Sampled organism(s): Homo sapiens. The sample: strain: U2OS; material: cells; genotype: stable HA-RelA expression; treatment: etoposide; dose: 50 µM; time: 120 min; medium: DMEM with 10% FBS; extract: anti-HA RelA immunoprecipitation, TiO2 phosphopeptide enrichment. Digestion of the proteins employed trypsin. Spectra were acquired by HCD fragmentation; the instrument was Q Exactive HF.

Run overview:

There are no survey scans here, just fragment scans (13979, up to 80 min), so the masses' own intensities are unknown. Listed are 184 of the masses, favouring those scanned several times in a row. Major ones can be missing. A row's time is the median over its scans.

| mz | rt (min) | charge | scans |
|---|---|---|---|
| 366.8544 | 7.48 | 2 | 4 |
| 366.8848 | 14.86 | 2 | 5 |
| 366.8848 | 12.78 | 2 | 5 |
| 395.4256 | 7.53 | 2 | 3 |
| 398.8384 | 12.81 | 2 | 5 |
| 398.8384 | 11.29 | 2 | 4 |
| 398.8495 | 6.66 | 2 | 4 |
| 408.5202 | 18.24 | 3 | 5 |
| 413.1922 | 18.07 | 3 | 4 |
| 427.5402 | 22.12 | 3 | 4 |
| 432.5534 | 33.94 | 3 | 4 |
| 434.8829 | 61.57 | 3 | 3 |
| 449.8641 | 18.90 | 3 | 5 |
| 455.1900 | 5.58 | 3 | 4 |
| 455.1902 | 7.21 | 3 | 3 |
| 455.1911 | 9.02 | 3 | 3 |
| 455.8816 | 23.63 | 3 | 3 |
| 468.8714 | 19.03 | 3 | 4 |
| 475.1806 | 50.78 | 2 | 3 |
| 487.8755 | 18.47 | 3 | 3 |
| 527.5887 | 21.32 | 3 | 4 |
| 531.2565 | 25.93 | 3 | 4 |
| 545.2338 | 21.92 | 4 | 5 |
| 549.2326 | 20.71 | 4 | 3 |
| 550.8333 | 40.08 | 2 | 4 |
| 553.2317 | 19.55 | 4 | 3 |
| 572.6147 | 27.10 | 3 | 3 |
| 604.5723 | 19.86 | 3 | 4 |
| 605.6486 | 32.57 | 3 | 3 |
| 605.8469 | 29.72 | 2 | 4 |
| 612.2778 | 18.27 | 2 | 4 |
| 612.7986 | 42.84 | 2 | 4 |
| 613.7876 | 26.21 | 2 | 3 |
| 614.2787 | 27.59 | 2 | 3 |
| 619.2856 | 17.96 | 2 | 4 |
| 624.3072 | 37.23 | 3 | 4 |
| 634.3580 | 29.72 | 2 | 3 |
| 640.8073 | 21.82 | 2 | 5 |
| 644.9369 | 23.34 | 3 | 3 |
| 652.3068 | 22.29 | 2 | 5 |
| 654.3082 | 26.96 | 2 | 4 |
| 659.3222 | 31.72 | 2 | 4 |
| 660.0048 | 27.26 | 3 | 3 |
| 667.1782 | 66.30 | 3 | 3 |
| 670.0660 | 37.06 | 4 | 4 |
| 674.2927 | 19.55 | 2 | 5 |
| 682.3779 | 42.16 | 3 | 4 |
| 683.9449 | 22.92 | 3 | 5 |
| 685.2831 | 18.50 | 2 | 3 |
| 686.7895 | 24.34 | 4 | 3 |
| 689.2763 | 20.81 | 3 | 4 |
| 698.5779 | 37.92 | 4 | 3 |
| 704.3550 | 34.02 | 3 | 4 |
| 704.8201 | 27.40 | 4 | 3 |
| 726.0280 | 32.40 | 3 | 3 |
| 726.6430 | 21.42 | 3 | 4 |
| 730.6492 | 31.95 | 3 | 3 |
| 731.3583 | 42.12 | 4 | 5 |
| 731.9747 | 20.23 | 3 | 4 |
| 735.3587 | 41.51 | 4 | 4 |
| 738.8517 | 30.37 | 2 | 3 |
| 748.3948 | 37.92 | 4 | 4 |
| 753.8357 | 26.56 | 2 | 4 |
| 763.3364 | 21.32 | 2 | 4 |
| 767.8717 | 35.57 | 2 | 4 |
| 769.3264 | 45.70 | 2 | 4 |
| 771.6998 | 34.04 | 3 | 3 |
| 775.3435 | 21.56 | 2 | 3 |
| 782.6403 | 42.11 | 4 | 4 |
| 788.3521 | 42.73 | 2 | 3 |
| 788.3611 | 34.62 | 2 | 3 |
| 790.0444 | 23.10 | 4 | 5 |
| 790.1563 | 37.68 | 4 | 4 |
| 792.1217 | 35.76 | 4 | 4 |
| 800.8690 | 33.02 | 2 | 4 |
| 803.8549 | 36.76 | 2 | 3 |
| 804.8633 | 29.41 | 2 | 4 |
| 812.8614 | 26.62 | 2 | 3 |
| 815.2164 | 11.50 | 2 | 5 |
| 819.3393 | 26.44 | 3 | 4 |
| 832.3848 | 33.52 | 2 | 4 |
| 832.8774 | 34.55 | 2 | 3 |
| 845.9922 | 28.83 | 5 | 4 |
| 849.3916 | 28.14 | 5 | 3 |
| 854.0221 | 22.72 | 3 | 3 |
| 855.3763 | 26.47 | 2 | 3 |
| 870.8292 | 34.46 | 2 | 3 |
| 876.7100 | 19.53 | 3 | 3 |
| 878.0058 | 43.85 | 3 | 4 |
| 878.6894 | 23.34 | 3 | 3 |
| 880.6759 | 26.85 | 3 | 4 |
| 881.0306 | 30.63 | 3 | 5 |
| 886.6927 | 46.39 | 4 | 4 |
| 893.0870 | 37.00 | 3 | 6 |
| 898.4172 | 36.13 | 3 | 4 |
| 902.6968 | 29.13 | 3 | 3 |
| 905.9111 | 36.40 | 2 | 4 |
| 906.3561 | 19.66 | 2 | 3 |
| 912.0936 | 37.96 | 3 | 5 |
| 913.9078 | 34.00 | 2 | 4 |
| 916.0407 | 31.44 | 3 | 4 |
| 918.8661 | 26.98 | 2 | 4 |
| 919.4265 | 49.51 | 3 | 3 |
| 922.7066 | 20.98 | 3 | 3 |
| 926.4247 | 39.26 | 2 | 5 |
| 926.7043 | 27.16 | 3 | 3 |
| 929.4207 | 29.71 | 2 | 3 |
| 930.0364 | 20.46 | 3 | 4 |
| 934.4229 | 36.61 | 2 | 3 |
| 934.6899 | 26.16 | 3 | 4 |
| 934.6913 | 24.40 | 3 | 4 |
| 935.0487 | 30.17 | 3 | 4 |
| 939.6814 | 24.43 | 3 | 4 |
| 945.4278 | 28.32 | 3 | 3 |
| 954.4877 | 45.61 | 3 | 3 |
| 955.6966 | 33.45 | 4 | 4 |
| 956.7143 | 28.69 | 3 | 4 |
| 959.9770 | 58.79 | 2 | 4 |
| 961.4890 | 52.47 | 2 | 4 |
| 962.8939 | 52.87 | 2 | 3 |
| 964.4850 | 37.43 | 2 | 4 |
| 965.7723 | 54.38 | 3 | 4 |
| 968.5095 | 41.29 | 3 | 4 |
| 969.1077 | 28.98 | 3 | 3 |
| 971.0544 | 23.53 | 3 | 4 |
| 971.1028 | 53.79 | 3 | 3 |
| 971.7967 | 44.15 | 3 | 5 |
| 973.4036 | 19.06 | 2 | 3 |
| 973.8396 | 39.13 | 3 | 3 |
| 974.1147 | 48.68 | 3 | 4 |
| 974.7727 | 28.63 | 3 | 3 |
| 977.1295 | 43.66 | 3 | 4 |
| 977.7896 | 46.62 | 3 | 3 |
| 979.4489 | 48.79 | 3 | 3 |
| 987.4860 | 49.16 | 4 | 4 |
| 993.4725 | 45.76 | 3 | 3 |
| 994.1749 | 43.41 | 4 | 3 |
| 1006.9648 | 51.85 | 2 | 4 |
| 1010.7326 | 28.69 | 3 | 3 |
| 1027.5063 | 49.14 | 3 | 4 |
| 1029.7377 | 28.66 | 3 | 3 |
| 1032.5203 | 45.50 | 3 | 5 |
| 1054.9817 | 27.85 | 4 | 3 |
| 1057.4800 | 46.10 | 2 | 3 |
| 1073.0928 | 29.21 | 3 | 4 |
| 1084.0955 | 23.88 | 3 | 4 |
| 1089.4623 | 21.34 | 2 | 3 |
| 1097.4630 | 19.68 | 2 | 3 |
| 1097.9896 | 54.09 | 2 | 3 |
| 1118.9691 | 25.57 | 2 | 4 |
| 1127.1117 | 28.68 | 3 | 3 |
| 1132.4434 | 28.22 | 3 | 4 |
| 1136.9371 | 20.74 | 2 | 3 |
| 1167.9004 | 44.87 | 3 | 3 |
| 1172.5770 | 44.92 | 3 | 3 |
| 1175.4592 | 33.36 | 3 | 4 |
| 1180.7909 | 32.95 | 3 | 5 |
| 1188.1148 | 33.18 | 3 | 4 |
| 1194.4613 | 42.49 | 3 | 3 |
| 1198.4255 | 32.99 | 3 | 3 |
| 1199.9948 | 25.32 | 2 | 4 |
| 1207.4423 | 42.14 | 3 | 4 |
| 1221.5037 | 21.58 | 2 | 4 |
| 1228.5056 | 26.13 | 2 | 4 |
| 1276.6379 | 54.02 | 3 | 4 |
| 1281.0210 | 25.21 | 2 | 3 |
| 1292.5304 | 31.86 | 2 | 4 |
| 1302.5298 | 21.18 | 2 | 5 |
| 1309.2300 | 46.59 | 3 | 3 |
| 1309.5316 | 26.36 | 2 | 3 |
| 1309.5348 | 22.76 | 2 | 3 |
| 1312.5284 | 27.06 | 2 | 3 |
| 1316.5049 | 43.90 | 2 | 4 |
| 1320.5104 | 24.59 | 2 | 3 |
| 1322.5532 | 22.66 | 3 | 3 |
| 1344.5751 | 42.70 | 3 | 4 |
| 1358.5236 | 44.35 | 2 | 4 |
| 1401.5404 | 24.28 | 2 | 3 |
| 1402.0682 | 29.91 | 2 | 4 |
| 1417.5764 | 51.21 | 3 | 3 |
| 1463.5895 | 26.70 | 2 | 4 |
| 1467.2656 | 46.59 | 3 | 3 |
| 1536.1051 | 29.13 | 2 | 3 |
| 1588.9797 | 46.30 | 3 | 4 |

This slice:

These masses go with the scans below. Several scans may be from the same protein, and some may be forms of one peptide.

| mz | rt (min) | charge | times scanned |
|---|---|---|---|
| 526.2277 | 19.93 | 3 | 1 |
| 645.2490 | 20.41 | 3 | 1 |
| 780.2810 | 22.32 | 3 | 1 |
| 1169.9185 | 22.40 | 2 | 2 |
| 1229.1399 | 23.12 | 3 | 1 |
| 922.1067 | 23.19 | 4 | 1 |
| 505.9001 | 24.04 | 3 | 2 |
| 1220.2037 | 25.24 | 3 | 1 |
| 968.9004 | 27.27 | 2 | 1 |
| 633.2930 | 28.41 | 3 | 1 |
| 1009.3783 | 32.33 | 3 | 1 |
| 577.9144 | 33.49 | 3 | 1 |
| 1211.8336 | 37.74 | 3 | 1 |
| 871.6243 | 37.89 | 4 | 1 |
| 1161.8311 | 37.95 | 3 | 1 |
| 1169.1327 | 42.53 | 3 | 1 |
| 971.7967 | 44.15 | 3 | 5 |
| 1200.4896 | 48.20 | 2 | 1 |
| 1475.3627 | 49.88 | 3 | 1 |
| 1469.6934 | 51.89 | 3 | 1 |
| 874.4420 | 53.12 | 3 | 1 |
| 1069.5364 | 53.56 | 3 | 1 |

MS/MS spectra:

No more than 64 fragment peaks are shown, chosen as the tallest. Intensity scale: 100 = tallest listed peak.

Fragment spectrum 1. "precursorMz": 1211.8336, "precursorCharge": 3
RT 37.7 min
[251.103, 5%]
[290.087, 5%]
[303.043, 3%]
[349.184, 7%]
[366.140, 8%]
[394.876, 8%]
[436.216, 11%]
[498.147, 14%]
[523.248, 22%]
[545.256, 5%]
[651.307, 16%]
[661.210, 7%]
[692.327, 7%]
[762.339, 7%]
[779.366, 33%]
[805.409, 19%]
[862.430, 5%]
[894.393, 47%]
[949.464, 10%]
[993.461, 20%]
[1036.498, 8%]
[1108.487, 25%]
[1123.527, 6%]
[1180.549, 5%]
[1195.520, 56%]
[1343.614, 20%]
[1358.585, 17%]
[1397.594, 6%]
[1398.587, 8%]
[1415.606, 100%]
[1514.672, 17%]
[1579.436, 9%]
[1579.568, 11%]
Fragment ions:
* 349.184 = y3+
* 436.216 = y4+
* 523.248 = y5+
* 651.307 = y6+
* 779.366 = y7+
* 894.393 = y8+
* 993.461 = y9+
* 1108.487 = y10+
* 1195.520 = y11+
* 1358.585 = y12+
* 1415.606 = y13+
* 1514.672 = y14+
* 545.256 = b5+
* 692.327 = b6+
* 805.409 = b7+
* 862.430 = b8+
* 949.464 = b9+
* 1036.498 = b10+
* 1123.527 = b11+
* 1180.549 = b12+
* 1343.614 = b13+
* 762.339 = y7-NH3+
* 1397.594 = y13-H2O+
* 1398.587 = y13-NH3+
* 251.103 = int. YS
ID: KATEDFLGSSSGYSS[Phospho]EDDYVGYSDVDQQSSSSR
Certainty: low
Lower-ranked matches: KATEDFLGSSSGYS[Phospho]SEDDYVGYSDVDQQSSSSR (low)
These differ only in where the modification sits.

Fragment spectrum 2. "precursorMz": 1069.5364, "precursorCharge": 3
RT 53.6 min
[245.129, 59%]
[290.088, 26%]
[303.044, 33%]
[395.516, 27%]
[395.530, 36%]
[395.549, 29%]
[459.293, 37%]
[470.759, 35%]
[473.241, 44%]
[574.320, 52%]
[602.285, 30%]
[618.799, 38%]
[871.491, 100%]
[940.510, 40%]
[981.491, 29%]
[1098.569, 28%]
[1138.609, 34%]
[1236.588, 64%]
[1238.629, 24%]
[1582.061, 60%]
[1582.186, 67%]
Fragment ions:
* 459.293 = y4+
* 574.320 = y5+
* 871.491 = y8+
* 1236.588 = y11+
* 618.799 = y11++
* 1098.569 = b11+
* 940.510 = y9-H3PO4+
* 470.759 = y9-H3PO4++
* 1138.609 = y11-H3PO4+
* 1238.629 = b13-H2O+
* 245.129 = int. PF
* 473.241 = int. PFID
* 602.285 = int. PFIDE
ID: VAPLATTEDSLASIPFIDEPTS[Phospho]PSIDLQAK
Certainty: low

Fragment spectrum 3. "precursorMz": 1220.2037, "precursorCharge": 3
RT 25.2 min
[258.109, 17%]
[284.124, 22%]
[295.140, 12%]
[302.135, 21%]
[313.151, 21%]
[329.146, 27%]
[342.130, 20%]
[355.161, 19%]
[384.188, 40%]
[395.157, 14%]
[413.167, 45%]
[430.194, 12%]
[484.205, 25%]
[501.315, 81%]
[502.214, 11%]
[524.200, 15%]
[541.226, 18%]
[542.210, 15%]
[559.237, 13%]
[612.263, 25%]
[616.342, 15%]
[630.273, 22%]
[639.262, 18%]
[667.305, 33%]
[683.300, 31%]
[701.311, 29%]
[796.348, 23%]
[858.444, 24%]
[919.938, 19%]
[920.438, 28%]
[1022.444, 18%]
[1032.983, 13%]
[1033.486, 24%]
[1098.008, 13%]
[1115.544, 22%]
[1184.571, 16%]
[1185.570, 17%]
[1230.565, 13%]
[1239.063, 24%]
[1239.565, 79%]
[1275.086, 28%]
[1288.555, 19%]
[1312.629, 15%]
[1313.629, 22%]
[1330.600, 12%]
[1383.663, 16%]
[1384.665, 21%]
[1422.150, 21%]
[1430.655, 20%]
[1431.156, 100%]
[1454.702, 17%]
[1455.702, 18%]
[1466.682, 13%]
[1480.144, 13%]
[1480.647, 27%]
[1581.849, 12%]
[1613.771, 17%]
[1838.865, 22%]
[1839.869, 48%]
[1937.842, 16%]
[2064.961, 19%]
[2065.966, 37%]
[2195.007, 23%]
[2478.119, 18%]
Fragment ions:
* 501.315 = y4+
* 616.342 = y5+
* 858.444 = y7+
* 1115.544 = y9+
* 329.146 = b3+
* 430.194 = b4+
* 559.237 = b5+
* 630.273 = b6+
* 701.311 = b7+
* 1184.571 = y10-H3PO4+
* 1312.629 = y11-H3PO4+
* 1383.663 = y12-H3PO4+
* 1454.702 = y13-H3PO4+
* 1838.865 = y17-H3PO4+
* 919.938 = y17-H3PO4++
* 2064.961 = y19-H3PO4+
* 1032.983 = y19-H3PO4++
* 1239.063 = y23-H3PO4++
* 1430.655 = y27-H3PO4++
* 413.167 = b4-NH3+
* 541.226 = b5-H2O+
* 542.210 = b5-NH3+
* 612.263 = b6-H2O+
* 683.300 = b7-H2O+
* 284.124 = int. PAD
* 295.140 = int. PSQ-H2O
* 302.135 = int. TEA
* 313.151 = int. PSQ
* 342.130 = int. DEP
* 355.161 = int. APAD
* 384.188 = int. APSQ
* 639.262 = int. PADEPE
* 920.438 = y17-H3PO4++ M+1
* 1033.486 = y19-H3PO4++ M+1
* 1185.570 = y10-H3PO4+ M+1
* 1313.629 = y11-H3PO4+ M+1
* 1384.665 = y12-H3PO4+ M+1
* 1455.702 = y13-H3PO4+ M+1
* 1839.869 = y17-H3PO4+ M+1
* 2065.966 = y19-H3PO4+ M+1
ID: AQETEAAPSQAPADEPEPESAAAQS[Phospho]QENQDTRPK
Certainty: high

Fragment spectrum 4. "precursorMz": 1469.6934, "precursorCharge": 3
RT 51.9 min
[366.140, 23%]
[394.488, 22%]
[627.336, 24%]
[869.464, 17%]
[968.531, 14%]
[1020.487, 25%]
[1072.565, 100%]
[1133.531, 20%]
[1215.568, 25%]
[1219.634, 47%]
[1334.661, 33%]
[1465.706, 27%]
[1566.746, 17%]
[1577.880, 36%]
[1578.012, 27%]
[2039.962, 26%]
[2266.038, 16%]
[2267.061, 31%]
Fragment ions:
* 1072.565 = y10+
* 1219.634 = y11+
* 1334.661 = y12+
* 1465.706 = y13+
* 1566.746 = y14+
* 2039.962 = y19+
* 1020.487 = y19++
* 1133.531 = y21++
* 869.464 = b8+
* 968.531 = b9+
* 627.336 = int. PSETLV
ID: VLEPSETLVVSSET[Phospho]PTEVYPEPSTSTTMDFPESSAIEALR via the M+1 peak
Certainty: very low
Lower-ranked matches: VLEPSETLVVS[Phospho]SETPTEVYPEPSTSTTMDFPESSAIEALR via the M+1 peak (very low); VLEPSETLVVSS[Phospho]ETPTEVYPEPSTSTTMDFPESSAIEALR via the M+1 peak (very low); VLEPSETLVVSSETPTEVY[Phospho]PEPSTSTTMDFPESSAIEALR via the M+1 peak (very low)
These differ only in where the modification sits.

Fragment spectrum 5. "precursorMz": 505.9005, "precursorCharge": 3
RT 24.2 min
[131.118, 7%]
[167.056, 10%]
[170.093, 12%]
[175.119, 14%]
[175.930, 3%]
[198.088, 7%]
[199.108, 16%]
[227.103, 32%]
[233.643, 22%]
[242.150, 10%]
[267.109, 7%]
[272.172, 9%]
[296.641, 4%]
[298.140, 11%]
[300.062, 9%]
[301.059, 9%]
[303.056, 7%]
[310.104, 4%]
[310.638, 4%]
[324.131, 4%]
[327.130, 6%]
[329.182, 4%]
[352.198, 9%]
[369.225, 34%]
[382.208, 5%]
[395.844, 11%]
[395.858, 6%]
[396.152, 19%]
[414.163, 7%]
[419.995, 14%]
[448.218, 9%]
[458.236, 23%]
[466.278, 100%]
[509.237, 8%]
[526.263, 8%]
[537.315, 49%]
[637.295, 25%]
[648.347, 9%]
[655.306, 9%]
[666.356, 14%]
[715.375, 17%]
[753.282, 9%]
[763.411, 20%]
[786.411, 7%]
Fragment ions:
* 175.119 = y1+
* 272.172 = y2+
* 369.225 = y3+
* 466.278 = y4+
* 233.643 = y4++
* 537.315 = y5+
* 666.356 = y6+
* 763.411 = y7+
* 382.208 = y7++
* 242.150 = b2+
* 329.182 = b3+
* 753.282 = b6+
* 352.198 = y3-NH3+
* 648.347 = y6-H2O+
* 526.263 = b5-H3PO4+
* 655.306 = b6-H3PO4+
* 199.108 = int. EP-CO
* 227.103 = int. EP
* 298.140 = int. PEA
ID: LQSS[Phospho]QEPEAPPPR
Certainty: high
Lower-ranked matches: LQS[Phospho]SQEPEAPPPR (very low)
These differ only in where the modification sits.

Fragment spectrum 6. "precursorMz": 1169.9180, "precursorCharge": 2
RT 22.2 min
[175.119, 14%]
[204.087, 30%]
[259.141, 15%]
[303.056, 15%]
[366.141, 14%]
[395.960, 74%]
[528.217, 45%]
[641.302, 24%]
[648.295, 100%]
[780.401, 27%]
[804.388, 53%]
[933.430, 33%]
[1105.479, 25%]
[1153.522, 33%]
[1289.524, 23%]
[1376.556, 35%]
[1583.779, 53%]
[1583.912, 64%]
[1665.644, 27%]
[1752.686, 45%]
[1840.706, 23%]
Fragment ions:
* 175.119 = y1+
* 648.295 = y5+
* 804.388 = y7+
* 933.430 = y8+
* 1105.479 = y10+
* 1289.524 = y12-H3PO4+
* 1376.556 = y13-H3PO4+
* 1665.644 = y16-H3PO4+
* 1752.686 = y17-H3PO4+
ID: SGPC[Carbamidomethyl]SSSSDSDS[Phospho]GDEGVSQEER
Certainty: moderate
Lower-ranked matches: SGPC[Carbamidomethyl]SSSSDS[Phospho]DSGDEGVSQEER (very low)
These differ only in where the modification sits.

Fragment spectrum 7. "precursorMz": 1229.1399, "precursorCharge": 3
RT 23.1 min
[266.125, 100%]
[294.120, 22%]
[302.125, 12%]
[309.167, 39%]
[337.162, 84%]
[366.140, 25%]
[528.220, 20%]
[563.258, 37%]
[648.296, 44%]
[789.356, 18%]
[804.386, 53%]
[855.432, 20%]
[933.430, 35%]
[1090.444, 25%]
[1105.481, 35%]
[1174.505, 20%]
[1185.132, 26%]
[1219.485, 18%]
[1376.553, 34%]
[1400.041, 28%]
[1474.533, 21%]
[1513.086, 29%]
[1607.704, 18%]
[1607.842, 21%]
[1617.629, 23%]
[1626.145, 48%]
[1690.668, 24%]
Fragment ions:
* 648.296 = y5+
* 804.386 = y7+
* 933.430 = y8+
* 1105.481 = y10+
* 1474.533 = y13+
* 266.125 = b3+
* 337.162 = b4+
* 563.258 = b6+
* 789.356 = b8+
* 1090.444 = b11+
* 1219.485 = b12+
* 1174.505 = y11-H3PO4+
* 1376.553 = y13-H3PO4+
* 1400.041 = y27-H3PO4++
* 1513.086 = y29-H3PO4++
* 1626.145 = y31-H3PO4++
* 309.167 = a4+
ID: AHGAPEPEGEDEKSGPC[Carbamidomethyl]SSSSDSDS[Phospho]GDEGVSQEER
Certainty: high

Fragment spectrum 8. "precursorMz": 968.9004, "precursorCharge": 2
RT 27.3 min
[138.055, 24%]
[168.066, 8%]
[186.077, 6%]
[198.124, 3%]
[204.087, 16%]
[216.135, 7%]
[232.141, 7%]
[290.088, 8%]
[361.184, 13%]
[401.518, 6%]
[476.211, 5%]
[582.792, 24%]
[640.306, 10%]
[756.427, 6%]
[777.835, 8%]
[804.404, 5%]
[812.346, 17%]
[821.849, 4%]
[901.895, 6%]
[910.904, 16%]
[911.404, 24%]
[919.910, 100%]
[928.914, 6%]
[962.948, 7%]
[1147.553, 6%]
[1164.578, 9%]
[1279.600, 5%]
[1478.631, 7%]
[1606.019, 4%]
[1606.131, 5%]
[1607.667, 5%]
Fragment ions:
* 232.141 = y2+
* 361.184 = y3+
* 476.211 = y4+
* 1164.578 = y10+
* 582.792 = y10++
* 1279.600 = y11+
* 640.306 = y11++
* 777.835 = y13++
* 216.135 = b2+
* 1147.553 = y10-NH3+
* 812.346 = y14-H3PO4++
* 198.124 = b2-H2O+
* 1478.631 = b13-H3PO4+
* 1607.667 = b14-H3PO4+
* 919.910 = precursor-H3PO4++
ID: SKS[Phospho]C[Carbamidomethyl]DDGLNTFRDEGR
Certainty: high

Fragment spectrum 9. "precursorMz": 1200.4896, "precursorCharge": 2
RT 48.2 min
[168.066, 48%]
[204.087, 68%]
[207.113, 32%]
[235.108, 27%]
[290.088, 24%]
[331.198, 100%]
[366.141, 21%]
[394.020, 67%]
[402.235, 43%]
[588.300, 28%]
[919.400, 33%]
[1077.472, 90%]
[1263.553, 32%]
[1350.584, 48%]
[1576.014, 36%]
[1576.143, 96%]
Fragment ions:
* 331.198 = y3+
* 402.235 = y4+
* 588.300 = y6+
* 919.400 = y9+
* 1077.472 = y11+
* 1263.553 = y12+
* 1350.584 = y13+
* 235.108 = b2+
* 207.113 = a2+
ID: SFFTDGS[Phospho]LDSWGTSEDADAPSK
Certainty: moderate
Lower-ranked matches: SFFT[Phospho]DGSLDSWGTSEDADAPSK (very low)
These differ only in where the modification sits.

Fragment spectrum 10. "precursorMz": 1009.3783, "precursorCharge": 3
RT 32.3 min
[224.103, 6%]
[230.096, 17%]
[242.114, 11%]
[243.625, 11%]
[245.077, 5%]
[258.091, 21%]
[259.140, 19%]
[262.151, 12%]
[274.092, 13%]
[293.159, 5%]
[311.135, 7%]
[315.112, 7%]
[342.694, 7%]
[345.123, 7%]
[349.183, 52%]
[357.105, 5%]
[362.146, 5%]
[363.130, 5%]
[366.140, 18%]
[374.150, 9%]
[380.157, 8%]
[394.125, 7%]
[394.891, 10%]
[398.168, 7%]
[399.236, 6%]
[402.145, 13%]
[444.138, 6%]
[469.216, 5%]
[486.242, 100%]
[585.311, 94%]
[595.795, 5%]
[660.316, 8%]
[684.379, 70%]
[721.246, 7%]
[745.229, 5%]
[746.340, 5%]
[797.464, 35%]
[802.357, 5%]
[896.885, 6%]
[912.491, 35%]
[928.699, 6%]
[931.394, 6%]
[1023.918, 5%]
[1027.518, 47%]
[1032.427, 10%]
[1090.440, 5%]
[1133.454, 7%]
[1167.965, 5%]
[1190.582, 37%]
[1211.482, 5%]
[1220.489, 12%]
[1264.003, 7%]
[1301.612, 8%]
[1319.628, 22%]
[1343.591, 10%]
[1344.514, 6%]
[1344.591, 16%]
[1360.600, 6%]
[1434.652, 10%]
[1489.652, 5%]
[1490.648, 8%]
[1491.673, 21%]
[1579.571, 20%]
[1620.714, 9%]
Fragment ions:
* 262.151 = y2+
* 349.183 = y3+
* 486.242 = y4+
* 243.625 = y4++
* 585.311 = y5+
* 293.159 = y5++
* 684.379 = y6+
* 342.694 = y6++
* 797.464 = y7+
* 399.236 = y7++
* 912.491 = y8+
* 1027.518 = y9+
* 1190.582 = y10+
* 595.795 = y10++
* 1319.628 = y11+
* 660.316 = y11++
* 1434.652 = y12+
* 1491.673 = y13+
* 746.340 = y13++
* 1620.714 = y14+
* 896.885 = y16++
* 242.114 = b3+
* 402.145 = b4+
* 469.216 = y4-NH3+
* 1301.612 = y11-H2O+
* 931.394 = y17-H3PO4++
* 1032.427 = y19-H3PO4++
* 1133.454 = y21-H3PO4++
* 1220.489 = y23-H3PO4++
* 1264.003 = y24-H3PO4++
* 224.103 = b3-H2O+
* 374.150 = a4+
* 230.096 = int. PC[Carbamidomethyl]-CO
* 245.077 = int. DE
* 258.091 = int. PC[Carbamidomethyl]
* 315.112 = int. GPC[Carbamidomethyl]
* 345.123 = int. PC[Carbamidomethyl]S
* 394.125 = int. YDD
ID: SGPC[Carbamidomethyl]SSSSDSDS[Phospho]GDEGDEYDDIVVHSSR
Certainty: high
Lower-ranked matches: SGPC[Carbamidomethyl]SSSSDS[Phospho]DSGDEGDEYDDIVVHSSR (very low)
These differ only in where the modification sits.

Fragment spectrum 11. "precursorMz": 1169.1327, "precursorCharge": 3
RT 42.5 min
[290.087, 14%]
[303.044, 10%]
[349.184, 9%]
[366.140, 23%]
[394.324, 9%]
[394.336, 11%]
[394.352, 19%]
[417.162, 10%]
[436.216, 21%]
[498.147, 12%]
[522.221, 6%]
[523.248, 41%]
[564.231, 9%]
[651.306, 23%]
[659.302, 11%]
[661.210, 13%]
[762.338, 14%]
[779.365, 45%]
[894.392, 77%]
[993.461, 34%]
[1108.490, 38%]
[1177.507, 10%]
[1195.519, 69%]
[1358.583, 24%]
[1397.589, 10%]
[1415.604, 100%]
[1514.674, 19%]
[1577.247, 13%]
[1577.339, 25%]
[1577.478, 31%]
Fragment ions:
* 349.184 = y3+
* 436.216 = y4+
* 523.248 = y5+
* 651.306 = y6+
* 779.365 = y7+
* 894.392 = y8+
* 993.461 = y9+
* 1108.490 = y10+
* 1195.519 = y11+
* 1358.583 = y12+
* 1415.604 = y13+
* 1514.674 = y14+
* 417.162 = b4+
* 564.231 = b5+
* 762.338 = y7-NH3+
* 1177.507 = y11-H2O+
* 1397.589 = y13-H2O+
* 659.302 = b6-H2O+
ID: ATEDFLGSS[Phospho]SGYSSEDDYVGYSDVDQQSSSSR
Certainty: very low
Lower-ranked matches: ATEDFLGSSS[Phospho]GYSSEDDYVGYSDVDQQSSSSR (very low); ATEDFLGS[Phospho]SSGYSSEDDYVGYSDVDQQSSSSR (very low); ATEDFLGSSSGYS[Phospho]SEDDYVGYSDVDQQSSSSR (very low)
These differ only in where the modification sits.

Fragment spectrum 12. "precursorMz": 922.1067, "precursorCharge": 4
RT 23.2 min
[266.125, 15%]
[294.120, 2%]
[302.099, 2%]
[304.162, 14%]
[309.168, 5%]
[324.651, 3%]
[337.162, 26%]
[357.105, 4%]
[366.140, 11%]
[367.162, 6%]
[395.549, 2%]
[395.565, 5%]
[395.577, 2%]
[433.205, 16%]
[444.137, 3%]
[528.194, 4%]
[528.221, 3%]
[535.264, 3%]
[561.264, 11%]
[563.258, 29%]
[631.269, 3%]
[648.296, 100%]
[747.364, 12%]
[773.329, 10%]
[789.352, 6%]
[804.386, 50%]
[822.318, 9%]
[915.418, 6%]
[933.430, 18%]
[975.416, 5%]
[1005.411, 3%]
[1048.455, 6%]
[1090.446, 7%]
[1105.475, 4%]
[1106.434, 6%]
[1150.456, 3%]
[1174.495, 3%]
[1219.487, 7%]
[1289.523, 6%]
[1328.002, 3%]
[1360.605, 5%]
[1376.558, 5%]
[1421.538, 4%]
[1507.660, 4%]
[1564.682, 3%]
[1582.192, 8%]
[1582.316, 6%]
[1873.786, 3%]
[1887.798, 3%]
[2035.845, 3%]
Same neutral mass as scan 7, at another charge and at about the same time. The peaks in common include that scan's b6+, b8+, b11+, b12+, y5+, y7+, y8+ and y10+.
Fragment ions:
* 304.162 = y2+
* 433.205 = y3+
* 561.264 = y4+
* 648.296 = y5+
* 324.651 = y5++
* 747.364 = y6+
* 804.386 = y7+
* 933.430 = y8+
* 1048.455 = y9+
* 1105.475 = y10+
* 266.125 = b3+
* 337.162 = b4+
* 563.258 = b6+
* 789.352 = b8+
* 975.416 = b10+
* 1090.446 = b11+
* 1219.487 = b12+
* 1005.411 = b20++
* 1106.434 = b22++
* 631.269 = y5-NH3+
* 915.418 = y8-H2O+
* 1174.495 = y11-H3PO4+
* 1289.523 = y12-H3PO4+
* 1376.558 = y13-H3PO4+
* 1328.002 = b27-H3PO4++
* 309.168 = a4+
* 535.264 = a6+
* 302.099 = int. GED
* 528.194 = int. PEGED
ID: AHGAPEPEGEDEKSGPC[Carbamidomethyl]SSSSDSDS[Phospho]GDEGVSQEER
Certainty: high
Lower-ranked matches: AHGAPEPEGEDEKSGPC[Carbamidomethyl]SSSSDS[Phospho]DSGDEGVSQEER (very low)
These differ only in where the modification sits.

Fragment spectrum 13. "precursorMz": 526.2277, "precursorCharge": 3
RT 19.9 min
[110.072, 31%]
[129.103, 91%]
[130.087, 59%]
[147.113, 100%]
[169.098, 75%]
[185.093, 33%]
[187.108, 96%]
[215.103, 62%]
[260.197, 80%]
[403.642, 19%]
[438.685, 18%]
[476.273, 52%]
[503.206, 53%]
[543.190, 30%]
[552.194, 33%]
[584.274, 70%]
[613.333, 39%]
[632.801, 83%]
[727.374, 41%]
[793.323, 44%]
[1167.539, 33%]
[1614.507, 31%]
Fragment ions:
* 147.113 = y1+
* 260.197 = y2+
* 476.273 = y4+
* 613.333 = y5+
* 727.374 = y6+
* 215.103 = b2+
* 129.103 = y1-H2O+
* 130.087 = y1-NH3+
* 1167.539 = y10-H3PO4+
* 584.274 = y10-H3PO4++
* 632.801 = y11-H3PO4++
* 187.108 = a2+
* 110.072 = immonium H
ID: VDPDS[Phospho]QQNHSEIK
Certainty: very high

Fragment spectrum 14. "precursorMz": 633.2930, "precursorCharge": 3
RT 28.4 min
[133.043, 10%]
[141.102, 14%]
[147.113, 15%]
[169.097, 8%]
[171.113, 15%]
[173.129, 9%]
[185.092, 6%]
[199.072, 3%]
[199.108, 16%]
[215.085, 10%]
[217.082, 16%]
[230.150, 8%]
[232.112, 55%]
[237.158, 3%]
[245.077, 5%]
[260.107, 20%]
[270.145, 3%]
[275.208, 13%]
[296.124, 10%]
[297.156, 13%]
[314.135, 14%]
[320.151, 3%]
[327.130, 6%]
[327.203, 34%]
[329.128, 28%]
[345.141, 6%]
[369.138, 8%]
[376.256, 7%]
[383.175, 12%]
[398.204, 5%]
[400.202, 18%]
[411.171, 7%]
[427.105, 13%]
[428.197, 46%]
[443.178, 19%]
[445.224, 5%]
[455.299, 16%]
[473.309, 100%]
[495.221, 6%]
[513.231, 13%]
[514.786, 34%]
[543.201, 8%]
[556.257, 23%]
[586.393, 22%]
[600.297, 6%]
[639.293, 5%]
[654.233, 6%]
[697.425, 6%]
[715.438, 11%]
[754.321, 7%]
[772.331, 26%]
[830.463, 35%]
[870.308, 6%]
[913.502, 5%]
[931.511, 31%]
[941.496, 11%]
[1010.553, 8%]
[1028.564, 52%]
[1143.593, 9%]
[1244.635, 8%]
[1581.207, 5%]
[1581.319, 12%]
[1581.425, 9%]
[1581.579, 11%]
Fragment ions:
* 147.113 = y1+
* 275.208 = y2+
* 376.256 = y3+
* 473.309 = y4+
* 237.158 = y4++
* 586.393 = y5+
* 715.438 = y6+
* 830.463 = y7+
* 931.511 = y8+
* 1028.564 = y9+
* 514.786 = y9++
* 1143.593 = y10+
* 1244.635 = y11+
* 260.107 = b2+
* 427.105 = b3+
* 654.233 = b5+
* 870.308 = b7+
* 455.299 = y4-H2O+
* 697.425 = y6-H2O+
* 913.502 = y8-H2O+
* 1010.553 = y9-H2O+
* 329.128 = b3-H3PO4+
* 428.197 = b4-H3PO4+
* 556.257 = b5-H3PO4+
* 772.331 = b7-H3PO4+
* 133.043 = a1+
* 232.112 = a2+
* 171.113 = int. PT-CO
* 199.072 = int. TD-H2O
* 199.108 = int. PT
* 217.082 = int. TD
* 230.150 = int. TK
* 245.077 = int. DE
* 296.124 = int. TDP-H2O
* 314.135 = int. TDP
* 327.130 = int. QTD-H2O
* 327.203 = int. PTK
* 345.141 = int. QTD
* 443.178 = int. PTDE
ID: C[Carbamidomethyl]VS[Phospho]VQTDPTDEIPTKK
Certainty: very high

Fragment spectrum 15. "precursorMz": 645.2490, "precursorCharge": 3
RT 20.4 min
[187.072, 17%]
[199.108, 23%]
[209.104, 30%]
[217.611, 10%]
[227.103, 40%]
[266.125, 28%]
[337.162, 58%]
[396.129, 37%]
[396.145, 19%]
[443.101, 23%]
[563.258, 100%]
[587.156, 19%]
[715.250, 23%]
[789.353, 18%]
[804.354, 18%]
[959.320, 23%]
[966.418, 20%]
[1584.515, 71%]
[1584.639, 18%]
Against scan 12, the neutral mass is about 1751.67 Da lighter. Shared peaks include scan 12's b3+, b4+, b6+ and b8+.
Fragment ions:
* 443.101 = y3+
* 587.156 = y5+
* 715.250 = y6+
* 959.320 = y8+
* 209.104 = b2+
* 266.125 = b3+
* 337.162 = b4+
* 217.611 = b5++
* 563.258 = b6+
* 789.353 = b8+
* 187.072 = int. EG
* 199.108 = int. PE-CO
* 227.103 = int. PE
ID: AHGAPEPEGEDEKSGPC[Carbamidomethyl]S[Phospho]
Certainty: very high

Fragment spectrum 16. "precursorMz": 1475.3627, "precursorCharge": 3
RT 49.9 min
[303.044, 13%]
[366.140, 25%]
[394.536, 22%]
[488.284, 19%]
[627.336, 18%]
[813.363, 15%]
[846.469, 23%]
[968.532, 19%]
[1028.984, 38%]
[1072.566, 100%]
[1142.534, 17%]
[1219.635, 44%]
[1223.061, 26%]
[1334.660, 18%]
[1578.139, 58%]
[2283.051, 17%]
Fragment ions:
* 488.284 = y4+
* 846.469 = y8+
* 1072.566 = y10+
* 1219.635 = y11+
* 1334.660 = y12+
* 1223.061 = y22++
* 968.532 = b9+
* 627.336 = int. PSETLV
ID: VLEPSETLVVSSET[Phospho]PTEVYPEPSTSTTM[Oxidation]DFPESSAIEALR via the M+2 peak
Certainty: very low
Lower-ranked matches: VLEPSETLVVS[Phospho]SETPTEVYPEPSTSTTM[Oxidation]DFPESSAIEALR via the M+2 peak (very low); VLEPSETLVVSS[Phospho]ETPTEVYPEPSTSTTM[Oxidation]DFPESSAIEALR via the M+2 peak (very low)
These differ only in where the modification sits.

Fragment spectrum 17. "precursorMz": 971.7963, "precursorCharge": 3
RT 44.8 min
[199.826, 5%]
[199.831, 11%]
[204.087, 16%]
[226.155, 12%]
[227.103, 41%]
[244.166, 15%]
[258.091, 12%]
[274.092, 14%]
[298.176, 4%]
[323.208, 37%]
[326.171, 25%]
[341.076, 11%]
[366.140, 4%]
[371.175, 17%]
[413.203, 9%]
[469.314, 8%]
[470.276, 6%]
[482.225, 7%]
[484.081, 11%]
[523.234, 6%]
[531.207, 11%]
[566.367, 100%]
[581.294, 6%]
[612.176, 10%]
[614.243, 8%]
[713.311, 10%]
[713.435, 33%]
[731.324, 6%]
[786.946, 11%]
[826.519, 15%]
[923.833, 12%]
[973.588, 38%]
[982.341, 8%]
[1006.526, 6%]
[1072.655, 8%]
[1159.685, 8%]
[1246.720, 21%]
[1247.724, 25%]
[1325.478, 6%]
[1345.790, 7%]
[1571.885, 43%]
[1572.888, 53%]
Fragment ions:
* 244.166 = y2+
* 469.314 = y4+
* 566.367 = y5+
* 713.435 = y6+
* 826.519 = y7+
* 973.588 = y8+
* 1072.655 = y9+
* 1159.685 = y10+
* 1246.720 = y11+
* 1345.790 = y12+
* 1571.885 = y14+
* 484.081 = b4+
* 612.176 = b5+
* 982.341 = b8+
* 226.155 = y2-H2O+
* 227.103 = int. PE
* 258.091 = int. PC[Carbamidomethyl]
* 298.176 = int. TVP
* 323.208 = int. PPK
* 326.171 = int. VPE
* 371.175 = int. PC[Carbamidomethyl]I
* 413.203 = int. PEVS
* 470.276 = int. FPPK
* 531.207 = int. PC[Carbamidomethyl]IC[Carbamidomethyl]
* 731.324 = int. PC[Carbamidomethyl]IC[Carbamidomethyl]TV
* 1247.724 = y11+ M+1
* 1572.888 = y14+ M+1
ID: DC[Trioxidation]GC[Carbamidomethyl]KPC[Carbamidomethyl]IC[Carbamidomethyl]TVPEVSSVFIFPPKPK
Certainty: high

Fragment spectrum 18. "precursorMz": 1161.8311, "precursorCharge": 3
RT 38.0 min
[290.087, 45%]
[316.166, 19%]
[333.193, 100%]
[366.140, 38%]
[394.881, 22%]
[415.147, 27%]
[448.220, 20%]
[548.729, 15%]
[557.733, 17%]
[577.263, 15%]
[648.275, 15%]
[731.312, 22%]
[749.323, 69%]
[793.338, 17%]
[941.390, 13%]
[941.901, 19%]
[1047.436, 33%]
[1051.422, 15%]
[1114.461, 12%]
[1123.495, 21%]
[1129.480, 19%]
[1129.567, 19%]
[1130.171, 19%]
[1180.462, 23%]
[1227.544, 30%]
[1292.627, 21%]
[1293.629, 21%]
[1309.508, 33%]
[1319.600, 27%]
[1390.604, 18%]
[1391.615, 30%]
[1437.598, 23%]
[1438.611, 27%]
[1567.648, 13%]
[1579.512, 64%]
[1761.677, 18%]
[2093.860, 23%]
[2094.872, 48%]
Fragment ions:
* 333.193 = y2+
* 448.220 = y3+
* 577.263 = y4+
* 793.338 = y6+
* 1051.422 = y8+
* 1180.462 = y9+
* 1309.508 = y10+
* 1437.598 = y11+
* 941.390 = y15++
* 2093.860 = y17+
* 1047.436 = y17++
* 1114.461 = b10+
* 557.733 = b10++
* 1227.544 = b11+
* 1390.604 = b12+
* 316.166 = y2-NH3+
* 648.275 = b6-H3PO4+
* 749.323 = b7-H3PO4+
* 415.147 = b7-H2O++
* 548.729 = b10-H2O++
* 1129.567 = b11-H3PO4+
* 1292.627 = b12-H3PO4+
* 941.901 = y15++ M+1
* 1293.629 = b12-H3PO4+ M+1
* 1391.615 = b12+ M+1
* 1438.611 = y11+ M+1
* 2094.872 = y17+ M+1
ID: T[Phospho]PDTNHTPVALYPDSDLEKEEEESEEDWK
Certainty: moderate
Lower-ranked matches: TPDTNHT[Phospho]PVALYPDSDLEKEEEESEEDWK (very low); TPDT[Phospho]NHTPVALYPDSDLEKEEEESEEDWK (very low)
These differ only in where the modification sits.

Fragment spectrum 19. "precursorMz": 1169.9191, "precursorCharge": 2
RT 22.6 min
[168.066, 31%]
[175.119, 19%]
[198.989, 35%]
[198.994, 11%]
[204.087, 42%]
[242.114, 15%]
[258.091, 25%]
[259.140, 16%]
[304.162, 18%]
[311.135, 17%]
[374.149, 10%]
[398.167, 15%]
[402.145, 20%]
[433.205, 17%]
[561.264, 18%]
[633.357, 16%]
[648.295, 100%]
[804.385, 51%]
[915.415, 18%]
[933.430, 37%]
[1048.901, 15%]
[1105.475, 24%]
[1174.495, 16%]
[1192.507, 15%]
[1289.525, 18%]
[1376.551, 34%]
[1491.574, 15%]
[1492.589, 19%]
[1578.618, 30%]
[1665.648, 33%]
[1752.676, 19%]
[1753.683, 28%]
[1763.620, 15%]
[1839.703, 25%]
Relative to scan 12, the neutral mass is about 1346.57 Da lighter. Shared peaks include scan 12's y2+, y3+, y4+, y5+, y7+, y8+ and y10+.
Fragment ions:
* 175.119 = y1+
* 304.162 = y2+
* 433.205 = y3+
* 561.264 = y4+
* 648.295 = y5+
* 804.385 = y7+
* 933.430 = y8+
* 1105.475 = y10+
* 1763.620 = y16+
* 242.114 = b3+
* 402.145 = b4+
* 915.415 = y8-H2O+
* 1174.495 = y11-H3PO4+
* 1289.525 = y12-H3PO4+
* 1376.551 = y13-H3PO4+
* 1491.574 = y14-H3PO4+
* 1578.618 = y15-H3PO4+
* 1665.648 = y16-H3PO4+
* 1752.676 = y17-H3PO4+
* 1839.703 = y18-H3PO4+
* 1048.901 = y20-H3PO4++
* 374.149 = a4+
* 258.091 = int. PC[Carbamidomethyl]
* 1492.589 = y14-H3PO4+ M+1
* 1753.683 = y17-H3PO4+ M+1
ID: SGPC[Carbamidomethyl]SSSSDSDS[Phospho]GDEGVSQEER
Certainty: low
Lower-ranked matches: SGPC[Carbamidomethyl]SSSSDS[Phospho]DSGDEGVSQEER (low)
These differ only in where the modification sits.

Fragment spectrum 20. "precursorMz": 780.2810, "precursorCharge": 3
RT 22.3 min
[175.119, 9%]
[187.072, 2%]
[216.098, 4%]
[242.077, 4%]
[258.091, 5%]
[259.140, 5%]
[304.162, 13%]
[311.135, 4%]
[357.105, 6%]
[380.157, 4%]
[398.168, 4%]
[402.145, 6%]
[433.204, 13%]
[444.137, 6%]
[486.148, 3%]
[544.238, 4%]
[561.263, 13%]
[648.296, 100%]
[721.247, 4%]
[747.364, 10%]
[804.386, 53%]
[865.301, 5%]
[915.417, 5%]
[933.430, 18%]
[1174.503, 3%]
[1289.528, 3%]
Relative to scan 12, this peptide measures about 1346.58 Da lighter. The peaks in common include scan 12's y2+, y3+, y4+, y5+, y6+, y7+ and y8+.
Fragment ions:
* 175.119 = y1+
* 304.162 = y2+
* 433.204 = y3+
* 561.263 = y4+
* 648.296 = y5+
* 747.364 = y6+
* 804.386 = y7+
* 933.430 = y8+
* 402.145 = b4+
* 865.301 = b9+
* 544.238 = y4-NH3+
* 915.417 = y8-H2O+
* 1174.503 = y11-H3PO4+
* 1289.528 = y12-H3PO4+
* 187.072 = int. EG
* 216.098 = int. SQ
* 258.091 = int. PC[Carbamidomethyl]
ID: SGPC[Carbamidomethyl]SSSSDSDS[Phospho]GDEGVSQEER
Certainty: moderate
Lower-ranked matches: SGPC[Carbamidomethyl]SSSSDS[Phospho]DSGDEGVSQEER (very low)
These differ only in where the modification sits.

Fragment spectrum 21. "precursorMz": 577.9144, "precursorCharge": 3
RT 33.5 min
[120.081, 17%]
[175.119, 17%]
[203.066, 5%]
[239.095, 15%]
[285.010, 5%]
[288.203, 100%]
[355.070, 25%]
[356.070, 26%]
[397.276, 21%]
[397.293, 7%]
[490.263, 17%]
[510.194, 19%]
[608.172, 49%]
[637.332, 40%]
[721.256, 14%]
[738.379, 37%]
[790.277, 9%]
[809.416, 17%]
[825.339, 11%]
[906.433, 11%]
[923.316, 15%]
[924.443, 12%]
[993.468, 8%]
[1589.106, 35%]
Fragment ions:
* 175.119 = y1+
* 288.203 = y2+
* 490.263 = y4+
* 637.332 = y5+
* 738.379 = y6+
* 809.416 = y7+
* 924.443 = y8+
* 608.172 = b5+
* 721.256 = b6+
* 923.316 = b8+
* 906.433 = y8-H2O+
* 993.468 = y9-H2O+
* 510.194 = b5-H3PO4+
* 790.277 = b7-H2O+
* 825.339 = b8-H3PO4+
* 203.066 = int. SD
* 120.081 = immonium F
ID: HS[Phospho]TSDLSDATFSDIR
Certainty: moderate
Lower-ranked matches: HSTS[Phospho]DLSDATFSDIR (very low); HST[Phospho]SDLSDATFSDIR (very low)
These differ only in where the modification sits.

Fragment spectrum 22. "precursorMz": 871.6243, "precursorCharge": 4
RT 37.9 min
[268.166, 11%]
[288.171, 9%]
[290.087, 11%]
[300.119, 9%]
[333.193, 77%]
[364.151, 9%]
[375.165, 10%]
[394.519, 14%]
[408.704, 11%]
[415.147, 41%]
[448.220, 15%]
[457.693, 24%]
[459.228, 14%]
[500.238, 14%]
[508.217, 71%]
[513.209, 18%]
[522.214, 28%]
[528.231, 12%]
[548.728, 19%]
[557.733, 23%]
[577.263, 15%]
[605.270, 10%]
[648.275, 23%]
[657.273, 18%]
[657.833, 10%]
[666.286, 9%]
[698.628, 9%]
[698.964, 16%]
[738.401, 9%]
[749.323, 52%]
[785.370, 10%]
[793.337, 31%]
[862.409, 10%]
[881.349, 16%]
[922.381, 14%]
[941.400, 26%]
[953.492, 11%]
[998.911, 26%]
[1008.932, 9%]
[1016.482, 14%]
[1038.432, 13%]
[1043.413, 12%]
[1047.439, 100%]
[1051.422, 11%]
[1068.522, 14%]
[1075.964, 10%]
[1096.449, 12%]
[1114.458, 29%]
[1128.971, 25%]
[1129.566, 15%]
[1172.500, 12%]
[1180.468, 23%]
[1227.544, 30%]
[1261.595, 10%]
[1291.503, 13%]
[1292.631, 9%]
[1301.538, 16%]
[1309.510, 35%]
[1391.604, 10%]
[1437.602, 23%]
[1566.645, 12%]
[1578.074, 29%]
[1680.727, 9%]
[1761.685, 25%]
Fragment ions:
* 333.193 = y2+
* 448.220 = y3+
* 577.263 = y4+
* 793.337 = y6+
* 922.381 = y7+
* 1051.422 = y8+
* 1180.468 = y9+
* 1309.510 = y10+
* 1437.602 = y11+
* 1566.645 = y12+
* 941.400 = y15++
* 998.911 = y16++
* 1047.439 = y17++
* 698.628 = y17+++
* 1128.971 = y18++
* 666.286 = b6+
* 1043.413 = b9+
* 522.214 = b9++
* 1114.458 = b10+
* 557.733 = b10++
* 1227.544 = b11+
* 1291.503 = y10-H2O+
* 1038.432 = y17-H2O++
* 648.275 = b6-H2O+
* 749.323 = b7-H3PO4+
* 375.165 = b7-H3PO4++
* 415.147 = b7-H2O++
* 513.209 = b9-H2O++
* 1016.482 = b10-H3PO4+
* 1096.449 = b10-H2O+
* 548.728 = b10-H2O++
* 1129.566 = b11-H3PO4+
* 605.270 = b11-H2O++
* 1292.631 = b12-H3PO4+
* 268.166 = int. PVA
* 300.119 = int. PDS
* 528.231 = int. PDSDL
* 657.273 = int. PDSDLE
* 698.964 = y17+++ M+1
ID: TPDTNHT[Phospho]PVALYPDSDLEKEEEESEEDWK
Certainty: moderate
Lower-ranked matches: T[Phospho]PDTNHTPVALYPDSDLEKEEEESEEDWK (very low); TPDT[Phospho]NHTPVALYPDSDLEKEEEESEEDWK (very low)
These differ only in where the modification sits.

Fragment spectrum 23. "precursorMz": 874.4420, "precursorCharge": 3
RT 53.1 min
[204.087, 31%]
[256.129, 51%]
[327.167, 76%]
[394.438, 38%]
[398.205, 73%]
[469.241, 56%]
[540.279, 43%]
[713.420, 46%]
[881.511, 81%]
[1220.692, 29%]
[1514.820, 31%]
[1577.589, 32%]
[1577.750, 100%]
Fragment ions:
* 713.420 = y7+
* 881.511 = y9+
* 1220.692 = y12+
* 256.129 = b3+
* 327.167 = b4+
* 398.205 = b5+
* 469.241 = b6+
* 540.279 = b7+
* 1514.820 = y15-H3PO4+
ID: [Acetyl]-AAAAAAAVGGQQPS[Phospho]QPELPAPGLALDK
Certainty: high

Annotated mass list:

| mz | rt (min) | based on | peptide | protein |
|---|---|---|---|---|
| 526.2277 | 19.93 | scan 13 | VDPDS[Phospho]QQNHSEIK | NUSAP1 |
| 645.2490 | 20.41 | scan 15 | AHGAPEPEGEDEKSGPC[Carbamidomethyl]S[Phospho] | NFKBIB |
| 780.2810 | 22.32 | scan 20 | SGPC[Carbamidomethyl]SSSSDSDS[Phospho]GDEGVSQEER (site uncertain) | a variant or close relative of NFKBIB |
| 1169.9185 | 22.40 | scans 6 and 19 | SGPC[Carbamidomethyl]SSSSDSDS[Phospho]GDEGVSQEER (site uncertain) | a variant or close relative of NFKBIB |
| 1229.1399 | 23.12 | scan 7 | AHGAPEPEGEDEKSGPC[Carbamidomethyl]SSSSDSDS[Phospho]GDEGVSQEER | a variant or close relative of NFKBIB |
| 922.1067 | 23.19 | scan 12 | AHGAPEPEGEDEKSGPC[Carbamidomethyl]SSSSDSDS[Phospho]GDEGVSQEER (site uncertain) | a variant or close relative of NFKBIB |
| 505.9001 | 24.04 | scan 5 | LQSS[Phospho]QEPEAPPPR (site uncertain) | MAGED2 |
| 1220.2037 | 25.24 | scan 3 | AQETEAAPSQAPADEPEPESAAAQS[Phospho]QENQDTRPK | MAGED2 |
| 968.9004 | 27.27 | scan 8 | SKS[Phospho]C[Carbamidomethyl]DDGLNTFRDEGR | ARHGAP23 |
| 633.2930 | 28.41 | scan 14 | C[Carbamidomethyl]VS[Phospho]VQTDPTDEIPTKK | SON |
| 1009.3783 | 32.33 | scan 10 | SGPC[Carbamidomethyl]SSSSDSDS[Phospho]GDEGDEYDDIVVHSSR (site uncertain) | NFKBIB |
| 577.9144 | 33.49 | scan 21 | HS[Phospho]TSDLSDATFSDIR (site uncertain) | ARHGAP23 |
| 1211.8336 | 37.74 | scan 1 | KATEDFLGSSSGYSS[Phospho]EDDYVGYSDVDQQSSSSR (site uncertain) | SUN2 |
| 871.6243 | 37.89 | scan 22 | TPDTNHT[Phospho]PVALYPDSDLEKEEEESEEDWK (site uncertain) | NFKBIB |
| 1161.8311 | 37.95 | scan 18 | T[Phospho]PDTNHTPVALYPDSDLEKEEEESEEDWK (site uncertain) | NFKBIB |
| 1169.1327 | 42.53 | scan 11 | ATEDFLGSS[Phospho]SGYSSEDDYVGYSDVDQQSSSSR (only a guess) | SUN2, if the peptide is right |
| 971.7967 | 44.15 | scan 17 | DC[Trioxidation]GC[Carbamidomethyl]KPC[Carbamidomethyl]IC[Carbamidomethyl]TVPEVSSVFIFPPKPK | - |
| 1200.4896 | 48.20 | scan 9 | SFFTDGS[Phospho]LDSWGTSEDADAPSK (site uncertain) | ARHGAP23 |
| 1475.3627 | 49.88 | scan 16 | VLEPSETLVVSSET[Phospho]PTEVYPEPSTSTTM[Oxidation]DFPESSAIEALR via the M+2 peak (only a guess) | SON, if the peptide is right |
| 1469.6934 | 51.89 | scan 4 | VLEPSETLVVSSET[Phospho]PTEVYPEPSTSTTMDFPESSAIEALR via the M+1 peak (only a guess) | SON, if the peptide is right |
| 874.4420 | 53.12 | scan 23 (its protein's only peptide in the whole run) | [Acetyl]-AAAAAAAVGGQQPS[Phospho]QPELPAPGLALDK | UBR3 (rests on one peptide) |
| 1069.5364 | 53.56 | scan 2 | VAPLATTEDSLASIPFIDEPTS[Phospho]PSIDLQAK (uncertain) | ARHGAP23, if the peptide is right |

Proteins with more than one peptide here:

- Scans 3 and 5: 2 peptides of Melanoma-associated antigen D2 (MAGED2, Q9UNF1). These scans cover residues 138-171 and 262-274 of its 606 residues.
- Scans 6, 7, 10, 12, 15, 18, 19, 20 and 22: 5 peptides of NF-kappa-B inhibitor beta (NFKBIB, Q15653) or of its close relatives.
- Scans 8, 9 and 21: 3 peptides of Rho GTPase-activating protein 23 (ARHGAP23, Q9P227). These scans cover residues 621-636, 653-674 and 676-690 of its 1491 residues. Scan 2 may belong here too.